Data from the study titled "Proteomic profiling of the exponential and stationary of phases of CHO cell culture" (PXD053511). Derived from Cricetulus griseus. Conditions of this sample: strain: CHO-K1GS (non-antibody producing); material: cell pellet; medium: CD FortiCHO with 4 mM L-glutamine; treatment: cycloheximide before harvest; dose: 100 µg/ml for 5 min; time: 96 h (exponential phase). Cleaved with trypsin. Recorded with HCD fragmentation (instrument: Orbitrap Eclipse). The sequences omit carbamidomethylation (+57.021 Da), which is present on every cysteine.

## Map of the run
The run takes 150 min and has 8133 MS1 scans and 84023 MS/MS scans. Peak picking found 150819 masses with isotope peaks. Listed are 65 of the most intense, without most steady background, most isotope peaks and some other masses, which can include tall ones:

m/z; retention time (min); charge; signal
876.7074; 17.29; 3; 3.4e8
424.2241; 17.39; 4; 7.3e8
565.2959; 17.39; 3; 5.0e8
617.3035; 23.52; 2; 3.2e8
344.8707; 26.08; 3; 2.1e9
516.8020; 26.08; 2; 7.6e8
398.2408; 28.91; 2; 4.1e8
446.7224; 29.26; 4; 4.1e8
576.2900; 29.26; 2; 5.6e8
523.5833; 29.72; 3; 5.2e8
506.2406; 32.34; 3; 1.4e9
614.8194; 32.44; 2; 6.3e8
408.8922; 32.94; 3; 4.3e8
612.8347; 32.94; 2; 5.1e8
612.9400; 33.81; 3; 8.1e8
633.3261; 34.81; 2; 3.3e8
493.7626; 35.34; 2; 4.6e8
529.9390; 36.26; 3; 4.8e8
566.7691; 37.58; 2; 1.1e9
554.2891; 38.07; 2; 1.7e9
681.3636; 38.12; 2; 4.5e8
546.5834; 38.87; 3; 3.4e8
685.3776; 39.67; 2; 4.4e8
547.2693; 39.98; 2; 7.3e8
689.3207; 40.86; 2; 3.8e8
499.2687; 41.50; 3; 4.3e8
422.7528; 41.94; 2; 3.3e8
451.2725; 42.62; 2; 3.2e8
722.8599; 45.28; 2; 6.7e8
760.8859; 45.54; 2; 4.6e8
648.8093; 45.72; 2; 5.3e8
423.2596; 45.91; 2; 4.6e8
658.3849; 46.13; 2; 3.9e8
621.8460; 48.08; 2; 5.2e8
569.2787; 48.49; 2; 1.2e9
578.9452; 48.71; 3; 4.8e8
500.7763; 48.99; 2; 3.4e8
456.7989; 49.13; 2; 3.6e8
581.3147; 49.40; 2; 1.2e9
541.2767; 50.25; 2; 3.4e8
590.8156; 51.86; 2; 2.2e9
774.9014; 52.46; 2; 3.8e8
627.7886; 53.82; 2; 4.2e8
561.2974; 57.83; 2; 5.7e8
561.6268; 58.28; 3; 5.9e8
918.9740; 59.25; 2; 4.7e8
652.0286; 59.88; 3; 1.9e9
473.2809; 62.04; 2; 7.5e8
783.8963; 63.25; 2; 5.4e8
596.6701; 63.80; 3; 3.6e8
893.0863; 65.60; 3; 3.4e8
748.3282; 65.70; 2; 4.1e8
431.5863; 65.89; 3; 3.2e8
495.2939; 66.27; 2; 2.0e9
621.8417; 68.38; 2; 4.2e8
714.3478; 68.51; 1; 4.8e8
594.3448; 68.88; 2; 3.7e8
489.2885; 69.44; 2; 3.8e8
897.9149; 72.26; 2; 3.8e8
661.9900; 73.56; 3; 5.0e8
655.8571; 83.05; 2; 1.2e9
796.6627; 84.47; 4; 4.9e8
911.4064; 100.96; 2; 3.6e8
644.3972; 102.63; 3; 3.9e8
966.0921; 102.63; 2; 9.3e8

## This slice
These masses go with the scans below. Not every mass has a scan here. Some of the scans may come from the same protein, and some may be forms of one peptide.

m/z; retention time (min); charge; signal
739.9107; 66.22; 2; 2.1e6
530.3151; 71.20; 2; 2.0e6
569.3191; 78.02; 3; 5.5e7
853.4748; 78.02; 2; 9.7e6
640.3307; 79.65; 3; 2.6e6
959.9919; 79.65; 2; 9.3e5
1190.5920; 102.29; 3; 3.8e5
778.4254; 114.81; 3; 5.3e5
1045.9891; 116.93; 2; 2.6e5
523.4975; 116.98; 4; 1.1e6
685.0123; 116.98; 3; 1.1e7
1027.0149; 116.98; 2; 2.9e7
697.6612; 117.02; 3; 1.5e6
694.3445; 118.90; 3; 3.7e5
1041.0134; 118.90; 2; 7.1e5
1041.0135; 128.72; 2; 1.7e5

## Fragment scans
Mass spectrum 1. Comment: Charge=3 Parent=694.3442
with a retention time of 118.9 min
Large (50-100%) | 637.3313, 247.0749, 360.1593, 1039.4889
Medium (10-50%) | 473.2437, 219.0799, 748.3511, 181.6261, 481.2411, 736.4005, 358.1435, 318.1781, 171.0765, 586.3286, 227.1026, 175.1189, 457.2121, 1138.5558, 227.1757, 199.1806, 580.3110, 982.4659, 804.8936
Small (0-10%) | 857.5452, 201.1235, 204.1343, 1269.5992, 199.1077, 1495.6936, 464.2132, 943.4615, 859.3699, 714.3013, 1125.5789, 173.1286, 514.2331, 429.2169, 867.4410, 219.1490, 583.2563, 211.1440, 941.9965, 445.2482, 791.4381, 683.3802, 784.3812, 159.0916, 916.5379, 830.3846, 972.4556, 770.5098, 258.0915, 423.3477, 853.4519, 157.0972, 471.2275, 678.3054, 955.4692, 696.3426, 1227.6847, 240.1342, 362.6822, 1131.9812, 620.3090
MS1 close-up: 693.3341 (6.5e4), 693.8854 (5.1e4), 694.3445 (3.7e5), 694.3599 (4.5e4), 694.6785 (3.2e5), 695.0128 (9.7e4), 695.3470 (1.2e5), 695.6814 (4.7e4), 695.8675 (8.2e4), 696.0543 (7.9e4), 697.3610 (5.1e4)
Assignments: 204.1343 y2 +GK, 318.1781 y3 +N, 481.2411 y4 +Y, 580.3110 y5 +V, 637.3313 y6 +G, 736.4005 y7 +V, 867.4410 y8 +M, 982.4659 y9 +S(fo), 1039.4889 y10 +G, 1138.5558 y11 +V, 1269.5992 y12 +M, 1495.6936 y14 +PE, 748.3511 y14^2+, 804.8936 y15^2+ +L, 247.0749 b2 +DM, 360.1593 b3 +I, 473.2437 b4 +I, 586.3286 b5 +L, 683.3802 b6 +P, 943.4615 b8 +EM, 464.2132 y4-17, 620.3090 y6-17, 219.0799 a2, 445.2482 a4, 157.0972 internal VG, 199.1077 internal PE-28, 199.1806 internal II-28, 211.1440 internal LP, 227.1026 internal PE, 227.1757 internal II, 358.1435 internal PEM, 457.2121 internal PEMV, 471.2275 internal LPEM, 514.2331 internal PEMVG
Best candidate: DMIILPEMVGS(fo)MVGVYNGK
Conf.: fairly high
Protein: 40S ribosomal protein S15 (Rps15, A0A8C2LFJ8)

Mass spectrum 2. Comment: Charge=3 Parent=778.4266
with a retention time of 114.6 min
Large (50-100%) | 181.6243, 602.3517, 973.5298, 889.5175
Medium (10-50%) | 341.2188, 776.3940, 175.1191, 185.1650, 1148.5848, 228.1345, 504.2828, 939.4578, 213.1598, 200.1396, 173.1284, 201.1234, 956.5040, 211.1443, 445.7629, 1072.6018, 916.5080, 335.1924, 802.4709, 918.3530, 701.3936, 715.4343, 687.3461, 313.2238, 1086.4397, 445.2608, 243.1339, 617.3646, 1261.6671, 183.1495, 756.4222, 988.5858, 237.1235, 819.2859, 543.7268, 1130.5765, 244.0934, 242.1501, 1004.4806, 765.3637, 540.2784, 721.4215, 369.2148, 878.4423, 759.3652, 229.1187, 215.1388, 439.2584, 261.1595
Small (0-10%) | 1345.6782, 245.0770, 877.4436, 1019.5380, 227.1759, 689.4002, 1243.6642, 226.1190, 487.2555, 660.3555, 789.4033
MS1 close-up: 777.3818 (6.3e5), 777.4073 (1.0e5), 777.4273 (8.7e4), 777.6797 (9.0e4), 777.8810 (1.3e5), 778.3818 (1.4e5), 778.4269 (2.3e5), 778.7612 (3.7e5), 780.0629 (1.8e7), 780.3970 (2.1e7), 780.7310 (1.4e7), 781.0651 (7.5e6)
Assignments: 335.1924 y3 +TSK, 602.3517 y6 +PGI, 715.4343 y7 +L, 802.4709 y8 +S, 916.5080 y9 +N, 973.5298 y10 +G, 1072.6018 y11 +V, 213.1598 b2 +VL, 1019.5380 b9, 1148.5848 b10 +E, 1261.6671 b11 +L, 956.5040 y10-17, 1130.5765 b10-18, 1243.6642 b11-18, 185.1650 a2, 369.2148 internal PGIT
Best candidate: VLTSVDQYLELVGNSLPGITSK
Conf.: fairly high
Protein: Niban apoptosis regulator 2 (Niban2, A0A8C2M9G1)

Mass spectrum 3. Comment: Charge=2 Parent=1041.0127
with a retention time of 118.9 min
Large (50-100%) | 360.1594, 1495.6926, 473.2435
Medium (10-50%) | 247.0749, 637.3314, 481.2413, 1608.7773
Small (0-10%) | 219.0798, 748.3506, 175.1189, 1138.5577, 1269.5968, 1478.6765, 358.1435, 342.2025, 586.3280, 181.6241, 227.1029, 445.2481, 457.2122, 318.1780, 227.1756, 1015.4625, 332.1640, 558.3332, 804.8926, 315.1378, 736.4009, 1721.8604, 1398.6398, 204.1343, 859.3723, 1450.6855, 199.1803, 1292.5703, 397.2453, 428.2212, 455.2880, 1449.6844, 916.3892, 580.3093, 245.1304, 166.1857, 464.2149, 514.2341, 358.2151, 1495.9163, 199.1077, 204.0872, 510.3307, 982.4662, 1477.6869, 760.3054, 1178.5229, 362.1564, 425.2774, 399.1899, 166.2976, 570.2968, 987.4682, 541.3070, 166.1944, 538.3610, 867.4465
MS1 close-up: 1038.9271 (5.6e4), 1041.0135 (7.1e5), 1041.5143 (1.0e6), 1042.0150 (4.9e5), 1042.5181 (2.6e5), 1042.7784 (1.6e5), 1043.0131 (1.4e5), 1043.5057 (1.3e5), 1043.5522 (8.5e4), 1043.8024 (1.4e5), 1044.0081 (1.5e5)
Same neutral mass as scan 1, in a different charge state and at about the same time. Shared peaks include scan 1's y7, y8, y9, y11, y12, y14, y14^2+ and y15^2+.
Assignments: 204.1343 y2 +GK, 318.1780 y3 +N, 481.2413 y4 +Y, 580.3093 y5 +V, 637.3314 y6 +G, 736.4009 y7 +V, 867.4465 y8 +M, 982.4662 y9 +S(fo), 1138.5577 y11 +VG, 1269.5968 y12 +M, 1398.6398 y13 +E, 1495.6926 y14 +P, 748.3506 y14^2+, 1608.7773 y15 +L, 804.8926 y15^2+, 1721.8604 y16 +I, 247.0749 b2 +DM, 360.1594 b3 +I, 473.2435 b4 +I, 586.3280 b5 +L, 464.2149 y4-17, 1477.6869 y14-18, 1478.6765 y14-17, 219.0798 a2, 332.1640 a3, 445.2481 a4, 558.3332 a5, 199.1077 internal PE-28, 199.1803 internal II-28, 227.1029 internal PE, 227.1756 internal II, 245.1304 internal MI, 358.1435 internal PEM, 358.2151 internal MII, 457.2122 internal PEMV, 514.2341 internal PEMVG
Best candidate: DMIILPEMVGS(fo)MVGVYNGK
Conf.: fairly high
Protein: 40S ribosomal protein S15 (Rps15, A0A8C2LFJ8)

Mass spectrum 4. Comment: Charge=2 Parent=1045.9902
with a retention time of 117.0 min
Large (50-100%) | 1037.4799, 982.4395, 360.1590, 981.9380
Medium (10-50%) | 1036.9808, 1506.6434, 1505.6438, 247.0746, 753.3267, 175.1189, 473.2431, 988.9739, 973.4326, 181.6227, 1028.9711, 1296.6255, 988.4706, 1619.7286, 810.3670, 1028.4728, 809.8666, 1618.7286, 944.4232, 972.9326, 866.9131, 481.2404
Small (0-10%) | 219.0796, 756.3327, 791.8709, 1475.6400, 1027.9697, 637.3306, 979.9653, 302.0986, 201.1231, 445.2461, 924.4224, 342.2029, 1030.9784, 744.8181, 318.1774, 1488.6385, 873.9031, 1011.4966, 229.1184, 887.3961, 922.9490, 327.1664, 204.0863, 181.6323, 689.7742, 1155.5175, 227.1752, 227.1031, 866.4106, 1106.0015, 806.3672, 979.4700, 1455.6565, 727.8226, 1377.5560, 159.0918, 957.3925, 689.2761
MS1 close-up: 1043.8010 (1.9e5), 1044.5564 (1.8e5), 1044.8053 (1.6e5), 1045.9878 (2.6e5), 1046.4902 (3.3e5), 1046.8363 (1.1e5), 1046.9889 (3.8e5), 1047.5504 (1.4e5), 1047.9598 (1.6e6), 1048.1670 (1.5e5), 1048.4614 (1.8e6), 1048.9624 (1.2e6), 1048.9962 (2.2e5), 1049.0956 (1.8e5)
Compared with scan 3, this peptide measures about 9.95 Da heavier. Shared peaks include scan 3's b2, b3, b4, y3, y4 and y6. Moved by the same mass, divided by the ion's charge: that scan's y14 to 1505.6438, y14^2+ to 753.3267, y15 to 1618.7286, y15^2+ to 809.8666.
Assignments: 318.1774 y3 +NGK, 481.2404 y4 +Y, 637.3306 y6 +GV, 1011.4966 y10, 1505.6438 y14, 753.3267 y14^2+, 1618.7286 y15 +L, 809.8666 y15^2+, 866.4106 y16^2+ +I, 922.9490 y17^2+ +I, 988.4706 y18^2+ +M, 247.0746 b2 +DM, 360.1590 b3 +I, 473.2431 b4 +I, 744.8181 y14-17^2+, 979.4700 y18-18^2+, 979.9653 y18-17^2+, 219.0796 a2, 445.2461 a4, 1036.9808 p-18^2+, 1037.4799 p-17^2+, 227.1752 internal II, 810.3670 y15^2+ isotope, 866.9131 y16^2+ isotope, 988.9739 y18^2+ isotope, 1506.6434 y14 isotope, 1619.7286 y15 isotope
Best candidate: DMIILPEMVGSMVGVYNGK with a calcium ion in place of two protons (+37.947 Da) (unlocalised)
Conf.: fairly high
Protein: 40S ribosomal protein S15 (Rps15, A0A8C2LFJ8)

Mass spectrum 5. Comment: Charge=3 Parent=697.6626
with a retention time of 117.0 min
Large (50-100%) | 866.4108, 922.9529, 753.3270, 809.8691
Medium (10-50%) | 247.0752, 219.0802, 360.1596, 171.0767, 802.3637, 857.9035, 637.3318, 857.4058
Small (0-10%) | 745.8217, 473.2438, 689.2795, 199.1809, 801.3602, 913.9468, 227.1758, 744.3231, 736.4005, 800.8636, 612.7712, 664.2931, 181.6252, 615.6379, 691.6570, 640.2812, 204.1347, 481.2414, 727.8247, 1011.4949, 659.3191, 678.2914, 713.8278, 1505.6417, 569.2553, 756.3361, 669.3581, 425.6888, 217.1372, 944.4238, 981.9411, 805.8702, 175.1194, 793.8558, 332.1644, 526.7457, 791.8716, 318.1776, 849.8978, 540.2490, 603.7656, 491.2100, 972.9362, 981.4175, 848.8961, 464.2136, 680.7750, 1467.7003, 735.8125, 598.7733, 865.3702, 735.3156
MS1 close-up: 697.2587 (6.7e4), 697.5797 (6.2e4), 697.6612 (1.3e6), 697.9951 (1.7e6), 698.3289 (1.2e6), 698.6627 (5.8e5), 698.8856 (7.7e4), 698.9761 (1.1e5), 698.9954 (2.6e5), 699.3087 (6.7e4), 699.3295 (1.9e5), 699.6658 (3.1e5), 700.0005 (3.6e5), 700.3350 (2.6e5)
The same neutral mass as scan 4, in a different charge state and at about the same time. The peaks in common include that scan's y4, y6, y10, y14, y14^2+, y15^2+, y16^2+ and y17^2+.
Assignments: 204.1347 y2 +GK, 318.1776 y3 +N, 481.2414 y4 +Y, 637.3318 y6 +GV, 736.4005 y7 +V, 1011.4949 y10 +GSM, 1505.6417 y14, 753.3270 y14^2+, 809.8691 y15^2+ +L, 866.4108 y16^2+ +I, 922.9529 y17^2+ +I, 615.6379 y17^3+, 659.3191 y18^3+ +M, 247.0752 b2 +DM, 360.1596 b3 +I, 473.2438 b4 +I, 981.4175 b8, 464.2136 y4-17, 744.3231 y14-18^2+, 800.8636 y15-18^2+, 801.3602 y15-17^2+, 857.4058 y16-18^2+, 857.9035 y16-17^2+, 913.9468 y17-18^2+, 219.0802 a2, 332.1644 a3, 691.6570 p-18^3+, 199.1809 internal II-28, 227.1758 internal II
Best candidate: DMIILPEMVGSMVGVYNGK + a calcium ion in place of two protons (+37.947 Da) (site open)
Conf.: fairly high
Protein: 40S ribosomal protein S15 (Rps15, A0A8C2LFJ8)

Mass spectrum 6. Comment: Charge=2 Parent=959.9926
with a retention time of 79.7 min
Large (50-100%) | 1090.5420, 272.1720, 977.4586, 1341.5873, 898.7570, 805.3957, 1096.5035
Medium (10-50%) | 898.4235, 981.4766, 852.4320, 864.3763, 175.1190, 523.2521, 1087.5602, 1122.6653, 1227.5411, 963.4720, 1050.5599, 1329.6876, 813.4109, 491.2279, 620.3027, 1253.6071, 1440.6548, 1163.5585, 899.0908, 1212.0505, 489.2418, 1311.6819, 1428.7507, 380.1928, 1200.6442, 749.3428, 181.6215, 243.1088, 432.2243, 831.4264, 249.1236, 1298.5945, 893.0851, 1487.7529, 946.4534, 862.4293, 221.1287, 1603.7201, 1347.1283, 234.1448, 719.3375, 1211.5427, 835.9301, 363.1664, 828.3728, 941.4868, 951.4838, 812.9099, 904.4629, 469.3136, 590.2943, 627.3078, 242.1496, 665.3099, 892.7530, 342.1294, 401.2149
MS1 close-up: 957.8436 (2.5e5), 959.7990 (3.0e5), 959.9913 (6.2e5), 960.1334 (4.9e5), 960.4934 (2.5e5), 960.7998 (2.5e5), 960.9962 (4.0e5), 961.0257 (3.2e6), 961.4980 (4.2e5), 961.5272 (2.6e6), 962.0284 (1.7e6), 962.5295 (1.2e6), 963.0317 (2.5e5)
Assignments: 432.2243 y3 +HYL, 489.2418 y4 +G, 1087.5602 y9, 1200.6442 y10 +I, 1329.6876 y11 +E, 1428.7507 y12 +V, 835.9301 y14^2+ +NQ, 249.1236 b2 +TF, 363.1664 b3 +N, 491.2279 b4 +Q, 590.2943 b5 +V, 719.3375 b6 +E, 1487.7529 b13, 812.9099 b14^2+ +H, 1311.6819 y11-18, 221.1287 a2, 951.4838 p-17^2+, 665.3099 internal PEMIGH
Best candidate: TFNQVEIKPEMIGHYL
Conf.: high
Protein: 40S ribosomal protein S15 (Rps15, A0A8C2LFJ8)

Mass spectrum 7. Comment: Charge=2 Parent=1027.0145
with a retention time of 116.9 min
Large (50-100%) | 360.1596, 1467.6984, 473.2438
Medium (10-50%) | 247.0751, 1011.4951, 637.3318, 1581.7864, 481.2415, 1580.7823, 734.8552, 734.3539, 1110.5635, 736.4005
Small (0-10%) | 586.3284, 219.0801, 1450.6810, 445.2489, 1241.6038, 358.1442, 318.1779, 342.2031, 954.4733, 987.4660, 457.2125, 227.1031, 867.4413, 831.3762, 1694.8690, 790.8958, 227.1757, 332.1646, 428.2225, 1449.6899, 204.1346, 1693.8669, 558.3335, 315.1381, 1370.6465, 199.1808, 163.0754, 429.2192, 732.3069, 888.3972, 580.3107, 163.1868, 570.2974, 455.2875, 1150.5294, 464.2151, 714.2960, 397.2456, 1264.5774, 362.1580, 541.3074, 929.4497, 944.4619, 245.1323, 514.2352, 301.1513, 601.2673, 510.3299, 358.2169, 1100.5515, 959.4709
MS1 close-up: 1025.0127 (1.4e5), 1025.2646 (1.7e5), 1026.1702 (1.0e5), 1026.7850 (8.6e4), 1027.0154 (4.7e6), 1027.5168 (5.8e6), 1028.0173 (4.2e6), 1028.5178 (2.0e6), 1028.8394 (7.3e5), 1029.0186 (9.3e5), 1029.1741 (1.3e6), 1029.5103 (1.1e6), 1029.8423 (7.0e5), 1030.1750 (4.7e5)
Compared with scan 1, the neutral mass is about 28.00 Da lighter. The peaks in common include that scan's b5, y2, y3, y4, y5, y6, y7 and y8. Shifted by that mass: scan 1's y9 to 954.4733, y10 to 1011.4951, y11 to 1110.5635, y12 to 1241.6038, y14 to 1467.6984.
Assignments: 204.1346 y2 +GK, 318.1779 y3 +N, 481.2415 y4 +Y, 580.3107 y5 +V, 637.3318 y6 +G, 736.4005 y7 +V, 867.4413 y8 +M, 954.4733 y9 +S, 1011.4951 y10 +G, 1110.5635 y11 +V, 1241.6038 y12 +M, 1370.6465 y13 +E, 1467.6984 y14 +P, 734.3539 y14^2+, 1580.7823 y15 +L, 790.8958 y15^2+, 1693.8669 y16 +I, 247.0751 b2 +DM, 360.1596 b3 +I, 473.2438 b4 +I, 586.3284 b5 +L, 301.1513 y3-17, 464.2151 y4-17, 1449.6899 y14-18, 1450.6810 y14-17, 219.0801 a2, 332.1646 a3, 445.2489 a4, 558.3335 a5, 199.1808 internal II-28, 227.1031 internal PE, 227.1757 internal II, 245.1323 internal MI, 358.1442 internal PEM, 358.2169 internal MII, 457.2125 internal PEMV, 514.2352 internal PEMVG, 601.2673 internal PEMVGS, 734.8552 y14^2+ isotope, 1581.7864 y15 isotope, 1694.8690 y16 isotope
Best candidate: DMIILPEMVGSMVGVYNGK
Conf.: high
Protein: 40S ribosomal protein S15 (Rps15, A0A8C2LFJ8)

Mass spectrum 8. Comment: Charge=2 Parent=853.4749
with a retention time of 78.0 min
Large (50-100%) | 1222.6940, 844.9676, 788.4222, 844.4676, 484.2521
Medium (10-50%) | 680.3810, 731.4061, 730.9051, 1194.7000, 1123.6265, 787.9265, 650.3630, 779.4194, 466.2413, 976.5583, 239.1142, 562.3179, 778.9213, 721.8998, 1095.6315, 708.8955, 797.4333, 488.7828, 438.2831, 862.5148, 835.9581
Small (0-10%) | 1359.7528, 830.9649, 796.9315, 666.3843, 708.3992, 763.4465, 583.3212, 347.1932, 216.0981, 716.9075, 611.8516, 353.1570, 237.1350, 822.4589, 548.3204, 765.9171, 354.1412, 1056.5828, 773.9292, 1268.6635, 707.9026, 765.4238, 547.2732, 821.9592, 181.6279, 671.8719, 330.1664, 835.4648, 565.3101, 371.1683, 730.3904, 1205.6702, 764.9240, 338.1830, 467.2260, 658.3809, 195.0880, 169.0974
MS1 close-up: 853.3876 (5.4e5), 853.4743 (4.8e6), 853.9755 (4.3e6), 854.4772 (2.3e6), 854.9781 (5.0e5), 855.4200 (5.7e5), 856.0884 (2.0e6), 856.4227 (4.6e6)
Assignments: 347.1932 y3 +TNL, 484.2521 y4 +H, 583.3212 y5 +V, 730.3904 y6 +F, 1056.5828 y9 +IVN, 1268.6635 y11 +PD, 169.0974 b2 +AP, 438.2831 b4 +IR, 650.3630 b6 +PD, 763.4465 b7 +I, 862.5148 b8 +V, 976.5583 b9 +N, 488.7828 b9^2+, 1123.6265 b10 +F, 562.3179 b10^2+, 1222.6940 b11 +V, 611.8516 b11^2+, 1359.7528 b12 +H, 680.3810 b12^2+, 730.9051 b13^2+ +T, 787.9265 b14^2+ +N, 330.1664 y3-17, 466.2413 y4-18, 467.2260 y4-17, 565.3101 y5-18, 1205.6702 b11-17, 671.8719 b12-17^2+, 721.8998 b13-18^2+, 778.9213 b14-18^2+, 779.4194 b14-17^2+, 1095.6315 a10, 1194.7000 a11, 844.4676 p-18^2+, 844.9676 p-17^2+, 216.0981 internal TN, 237.1350 internal VH, 239.1142 internal HT, 338.1830 internal VHT, 353.1570 internal HTN, 731.4061 b13^2+ isotope
Best candidate: APIRPDIVNFVHTNL
Conf.: high
Protein: Large ribosomal subunit protein uL4 (Rpl4, A0A9J7FZF7)

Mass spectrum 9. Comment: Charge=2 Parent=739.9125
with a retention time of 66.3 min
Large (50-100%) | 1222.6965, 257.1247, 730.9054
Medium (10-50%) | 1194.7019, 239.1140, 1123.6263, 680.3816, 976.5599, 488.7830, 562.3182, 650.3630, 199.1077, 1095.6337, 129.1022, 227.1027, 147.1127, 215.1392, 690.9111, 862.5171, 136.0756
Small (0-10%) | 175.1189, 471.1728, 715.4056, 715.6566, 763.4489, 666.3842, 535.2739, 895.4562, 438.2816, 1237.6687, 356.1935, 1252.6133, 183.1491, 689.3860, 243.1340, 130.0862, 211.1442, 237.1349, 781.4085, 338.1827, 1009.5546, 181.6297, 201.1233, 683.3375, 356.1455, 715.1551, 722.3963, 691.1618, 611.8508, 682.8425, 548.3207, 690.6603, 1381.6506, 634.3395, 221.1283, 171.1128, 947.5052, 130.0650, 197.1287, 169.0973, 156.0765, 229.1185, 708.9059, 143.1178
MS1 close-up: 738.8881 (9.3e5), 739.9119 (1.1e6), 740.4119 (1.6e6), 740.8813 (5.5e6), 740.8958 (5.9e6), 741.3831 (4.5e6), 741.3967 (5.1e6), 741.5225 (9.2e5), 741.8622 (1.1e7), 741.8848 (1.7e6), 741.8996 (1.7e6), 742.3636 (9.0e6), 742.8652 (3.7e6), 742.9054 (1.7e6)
Compared with scan 8, this peptide measures about 227.12 Da lighter. Recurring here: that scan's b8, b9, b9^2+, b10, b10^2+, b11, b11^2+ and b12^2+. Shifted by that mass: scan 8's y4 to 257.1247 (y2 here), y5 to 356.1935 (y3 here).
Assignments: 257.1247 y2 +HT, 356.1935 y3 +V, 169.0973 b2 +AP, 438.2816 b4 +IR, 650.3630 b6 +PD, 763.4489 b7 +I, 862.5171 b8 +V, 976.5599 b9 +N, 488.7830 b9^2+, 1123.6263 b10 +F, 562.3182 b10^2+, 1222.6965 b11 +V, 611.8508 b11^2+, 680.3816 b12^2+ +H, 239.1140 y2-18, 338.1827 y3-18, 1095.6337 a10, 1194.7019 a11, 730.9054 p-18^2+, 183.1491 internal PI-28, 201.1233 internal DI-28, 211.1442 internal PI, 229.1185 internal DI, 237.1349 internal VH
Best candidate: APIRPDIVNFVHT
Conf.: high
Protein: Large ribosomal subunit protein uL4 (Rpl4, A0A9J7FZF7)

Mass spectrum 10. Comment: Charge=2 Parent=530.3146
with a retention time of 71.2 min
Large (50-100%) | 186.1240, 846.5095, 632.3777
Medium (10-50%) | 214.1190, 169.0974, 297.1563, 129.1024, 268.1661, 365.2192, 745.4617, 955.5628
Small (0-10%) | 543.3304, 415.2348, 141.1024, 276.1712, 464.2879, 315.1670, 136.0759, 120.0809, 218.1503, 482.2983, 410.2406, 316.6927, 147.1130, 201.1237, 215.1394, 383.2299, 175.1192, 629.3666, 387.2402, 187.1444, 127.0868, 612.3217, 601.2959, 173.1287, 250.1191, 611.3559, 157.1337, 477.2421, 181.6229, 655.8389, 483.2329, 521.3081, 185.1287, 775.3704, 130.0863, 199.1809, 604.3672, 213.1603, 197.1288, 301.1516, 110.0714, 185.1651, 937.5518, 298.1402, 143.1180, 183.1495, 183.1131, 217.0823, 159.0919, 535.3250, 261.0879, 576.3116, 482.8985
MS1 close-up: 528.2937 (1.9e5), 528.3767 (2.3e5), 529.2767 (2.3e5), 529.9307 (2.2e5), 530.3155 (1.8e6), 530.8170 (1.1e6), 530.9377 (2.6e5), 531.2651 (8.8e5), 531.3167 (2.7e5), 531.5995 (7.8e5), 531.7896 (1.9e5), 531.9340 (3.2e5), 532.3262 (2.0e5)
Assignments: 218.1503 y2 +KA, 365.2192 y3 +F, 464.2879 y4 +V, 535.3250 y5 +A, 268.1661 y5^2+, 632.3777 y6 +P, 316.6927 y6^2+, 745.4617 y7 +L, 846.5095 y8 +T, 214.1190 b2 +NV, 315.1670 b3 +T, 201.1237 y2-17, 297.1563 b3-18, 298.1402 b3-17, 410.2406 b4-18, 186.1240 a2, 521.3081 p-18^2+, 141.1024 internal PA-28, 169.0974 internal PA, 187.1444 internal TL-28, 197.1288 internal TL-18, 215.1394 internal TL, 276.1712 internal FK, 383.2299 internal TLPA, 415.2348 internal PAVF, 543.3304 internal PAVFK, 120.0809 imm F
Best candidate: NVTLPAVFKA
Conf.: high
Protein: Large ribosomal subunit protein uL4 (Rpl4, A0A9J7FZF7)

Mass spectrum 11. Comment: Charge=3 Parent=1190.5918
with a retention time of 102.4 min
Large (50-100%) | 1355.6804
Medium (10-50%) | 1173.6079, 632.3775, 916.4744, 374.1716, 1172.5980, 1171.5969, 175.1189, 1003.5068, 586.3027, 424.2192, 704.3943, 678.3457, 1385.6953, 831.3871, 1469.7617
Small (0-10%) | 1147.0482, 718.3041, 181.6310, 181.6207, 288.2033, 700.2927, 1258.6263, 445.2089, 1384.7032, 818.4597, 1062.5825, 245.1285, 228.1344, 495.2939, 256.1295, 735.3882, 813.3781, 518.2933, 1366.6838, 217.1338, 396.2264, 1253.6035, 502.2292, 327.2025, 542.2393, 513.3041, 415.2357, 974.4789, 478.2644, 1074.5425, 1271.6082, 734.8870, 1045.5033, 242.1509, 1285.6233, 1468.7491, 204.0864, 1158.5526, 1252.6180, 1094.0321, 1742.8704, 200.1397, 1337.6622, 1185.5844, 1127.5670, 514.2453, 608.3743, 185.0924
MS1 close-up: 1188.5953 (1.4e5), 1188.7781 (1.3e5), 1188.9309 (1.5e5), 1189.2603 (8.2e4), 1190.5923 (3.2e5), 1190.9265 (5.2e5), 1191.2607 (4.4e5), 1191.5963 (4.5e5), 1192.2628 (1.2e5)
Assignments: 175.1189 y1 +R, 288.2033 y2 +L, 518.2933 y4 +TE, 704.3943 y6 +SV, 916.4744 y8 +PD, 1003.5068 y9 +S, 1074.5425 y10 +A, 1171.5969 y11 +P, 586.3027 y11^2+, 1258.6263 y12 +S, 1355.6804 y13 +P, 678.3457 y13^2+, 734.8870 y14^2+ +L, 228.1344 b2 +QV, 327.2025 b3 +V, 513.3041 b5 +SV, 1127.5670 b10, 1271.6082 b12 +SG, 1384.7032 b13 +L, 1337.6622 y13-18, 396.2264 b4-18, 495.2939 b5-18, 608.3743 b6-18, 1253.6035 b12-18, 1366.6838 b13-18, 200.1397 a2, 185.0924 internal PS, 217.1338 internal PF-28, 242.1509 internal IQ, 245.1285 internal PF, 256.1295 internal SPA, 374.1716 internal PFE, 415.2357 internal GLPF, 445.2089 internal PFEA, 502.2292 internal PFEAG, 735.3882 y14^2+ isotope, 1172.5980 y11 isotope, 1385.6953 b13 isotope
Best candidate: QVVSVIQDEESGLPFEAGSELPSPASPDSVTELR
Conf.: high
Protein: Niban apoptosis regulator 2 (Niban2, A0A8C2M9G1)

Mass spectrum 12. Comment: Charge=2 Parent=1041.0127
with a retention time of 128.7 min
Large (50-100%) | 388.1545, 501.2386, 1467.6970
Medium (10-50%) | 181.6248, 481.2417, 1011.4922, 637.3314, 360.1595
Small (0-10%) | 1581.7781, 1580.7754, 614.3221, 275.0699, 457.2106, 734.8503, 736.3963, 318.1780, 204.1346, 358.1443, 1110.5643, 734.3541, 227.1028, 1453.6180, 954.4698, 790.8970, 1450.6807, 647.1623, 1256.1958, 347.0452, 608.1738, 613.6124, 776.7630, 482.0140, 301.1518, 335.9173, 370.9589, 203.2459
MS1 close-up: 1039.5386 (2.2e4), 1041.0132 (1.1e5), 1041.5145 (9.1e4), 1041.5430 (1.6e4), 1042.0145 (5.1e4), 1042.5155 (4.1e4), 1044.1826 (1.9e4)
Same precursor as scan 3, but 10 min later. A modification may sit on another residue here, which would move the fragments between the two sites. Shared peaks include that scan's y2, y3, y4, y6 and y7.
Assignments: 204.1346 y2 +GK, 318.1780 y3 +N, 481.2417 y4 +Y, 637.3314 y6 +GV, 736.3963 y7 +V, 954.4698 y9 +SM, 1011.4922 y10 +G, 1110.5643 y11 +V, 1467.6970 y14 +PEM, 734.3541 y14^2+, 1580.7754 y15 +L, 790.8970 y15^2+, 275.0699 b2 +(fo)-DM, 388.1545 b3 +I, 501.2386 b4 +I, 614.3221 b5 +L, 301.1518 y3-17, 1450.6807 y14-17, 360.1595 a3, 227.1028 internal PE, 358.1443 internal PEM, 457.2106 internal PEMV, 734.8503 y14^2+ isotope, 1581.7781 y15 isotope
Best candidate: (fo)-DMIILPEMVGSMVGVYNGK
Conf.: fairly high
Protein: 40S ribosomal protein S15 (Rps15, A0A8C2LFJ8)

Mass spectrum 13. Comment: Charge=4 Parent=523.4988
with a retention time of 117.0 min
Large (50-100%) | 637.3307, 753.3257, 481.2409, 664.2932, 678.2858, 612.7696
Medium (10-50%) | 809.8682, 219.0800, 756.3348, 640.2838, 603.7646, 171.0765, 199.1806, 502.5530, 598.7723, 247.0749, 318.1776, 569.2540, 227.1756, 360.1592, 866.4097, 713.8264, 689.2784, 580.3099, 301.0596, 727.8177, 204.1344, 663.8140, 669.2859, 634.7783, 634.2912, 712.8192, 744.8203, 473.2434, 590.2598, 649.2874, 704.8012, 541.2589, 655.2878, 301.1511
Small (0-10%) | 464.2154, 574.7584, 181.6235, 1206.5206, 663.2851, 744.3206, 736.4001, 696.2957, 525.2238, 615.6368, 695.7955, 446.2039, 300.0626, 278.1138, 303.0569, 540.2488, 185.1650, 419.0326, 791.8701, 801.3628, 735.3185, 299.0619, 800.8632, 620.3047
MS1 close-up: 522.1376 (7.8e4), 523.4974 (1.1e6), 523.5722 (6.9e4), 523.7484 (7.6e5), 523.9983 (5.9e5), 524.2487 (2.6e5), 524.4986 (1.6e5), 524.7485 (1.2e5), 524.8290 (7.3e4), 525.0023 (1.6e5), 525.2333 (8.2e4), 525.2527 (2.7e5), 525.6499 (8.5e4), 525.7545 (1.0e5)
Same neutral mass and time as scan 4, whose b3, b4, y3, y4, y6, y14^2+, y15^2+ and y16^2+ are here too. So it is probably the same peptide, although on its own this scan gives no match.
Assignments: nothing assigned
Best candidate: no reliable match

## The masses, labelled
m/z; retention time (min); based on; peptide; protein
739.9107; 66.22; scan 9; APIRPDIVNFVHT; Rpl4
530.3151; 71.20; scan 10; NVTLPAVFKA; Rpl4
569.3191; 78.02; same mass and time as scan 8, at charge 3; APIRPDIVNFVHTNL; Rpl4
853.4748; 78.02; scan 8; APIRPDIVNFVHTNL; Rpl4
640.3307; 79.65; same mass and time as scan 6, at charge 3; TFNQVEIKPEMIGHYL; Rps15
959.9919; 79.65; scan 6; TFNQVEIKPEMIGHYL; Rps15
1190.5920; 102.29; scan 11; QVVSVIQDEESGLPFEAGSELPSPASPDSVTELR; Niban2
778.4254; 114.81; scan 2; VLTSVDQYLELVGNSLPGITSK; Niban2
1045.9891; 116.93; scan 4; DMIILPEMVGSMVGVYNGK, carrying a calcium ion in place of two protons (+37.947 Da) at an undetermined site; Rps15
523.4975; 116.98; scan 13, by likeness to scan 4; DMIILPEMVGSMVGVYNGK and a calcium ion in place of two protons (+37.947 Da), position not fixed by the fragments; Rps15
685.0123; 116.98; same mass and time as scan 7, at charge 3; DMIILPEMVGSMVGVYNGK; Rps15
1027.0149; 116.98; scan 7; DMIILPEMVGSMVGVYNGK; Rps15
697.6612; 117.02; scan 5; DMIILPEMVGSMVGVYNGK plus a calcium ion in place of two protons (+37.947 Da), site not determined; Rps15
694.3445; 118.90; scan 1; DMIILPEMVGS(fo)MVGVYNGK; Rps15
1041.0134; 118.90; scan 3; DMIILPEMVGS(fo)MVGVYNGK; Rps15
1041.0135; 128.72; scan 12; (fo)-DMIILPEMVGSMVGVYNGK; Rps15

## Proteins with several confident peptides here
- Scans 1, 3, 4, 5, 6, 7 and 12: 2 peptides of 40S ribosomal protein S15 (Rps15, A0A8C2LFJ8). These scans cover residues 87-121 of its 150 residues.
- Scans 2 and 11: 2 peptides of Niban apoptosis regulator 2 (Niban2, A0A8C2M9G1). These scans cover residues 124-145 and 623-656 of its 748 residues.
- Scans 8, 9 and 10: 3 peptides of Large ribosomal subunit protein uL4 (Rpl4, A0A9J7FZF7). These scans cover residues 21-44 of its 423 residues.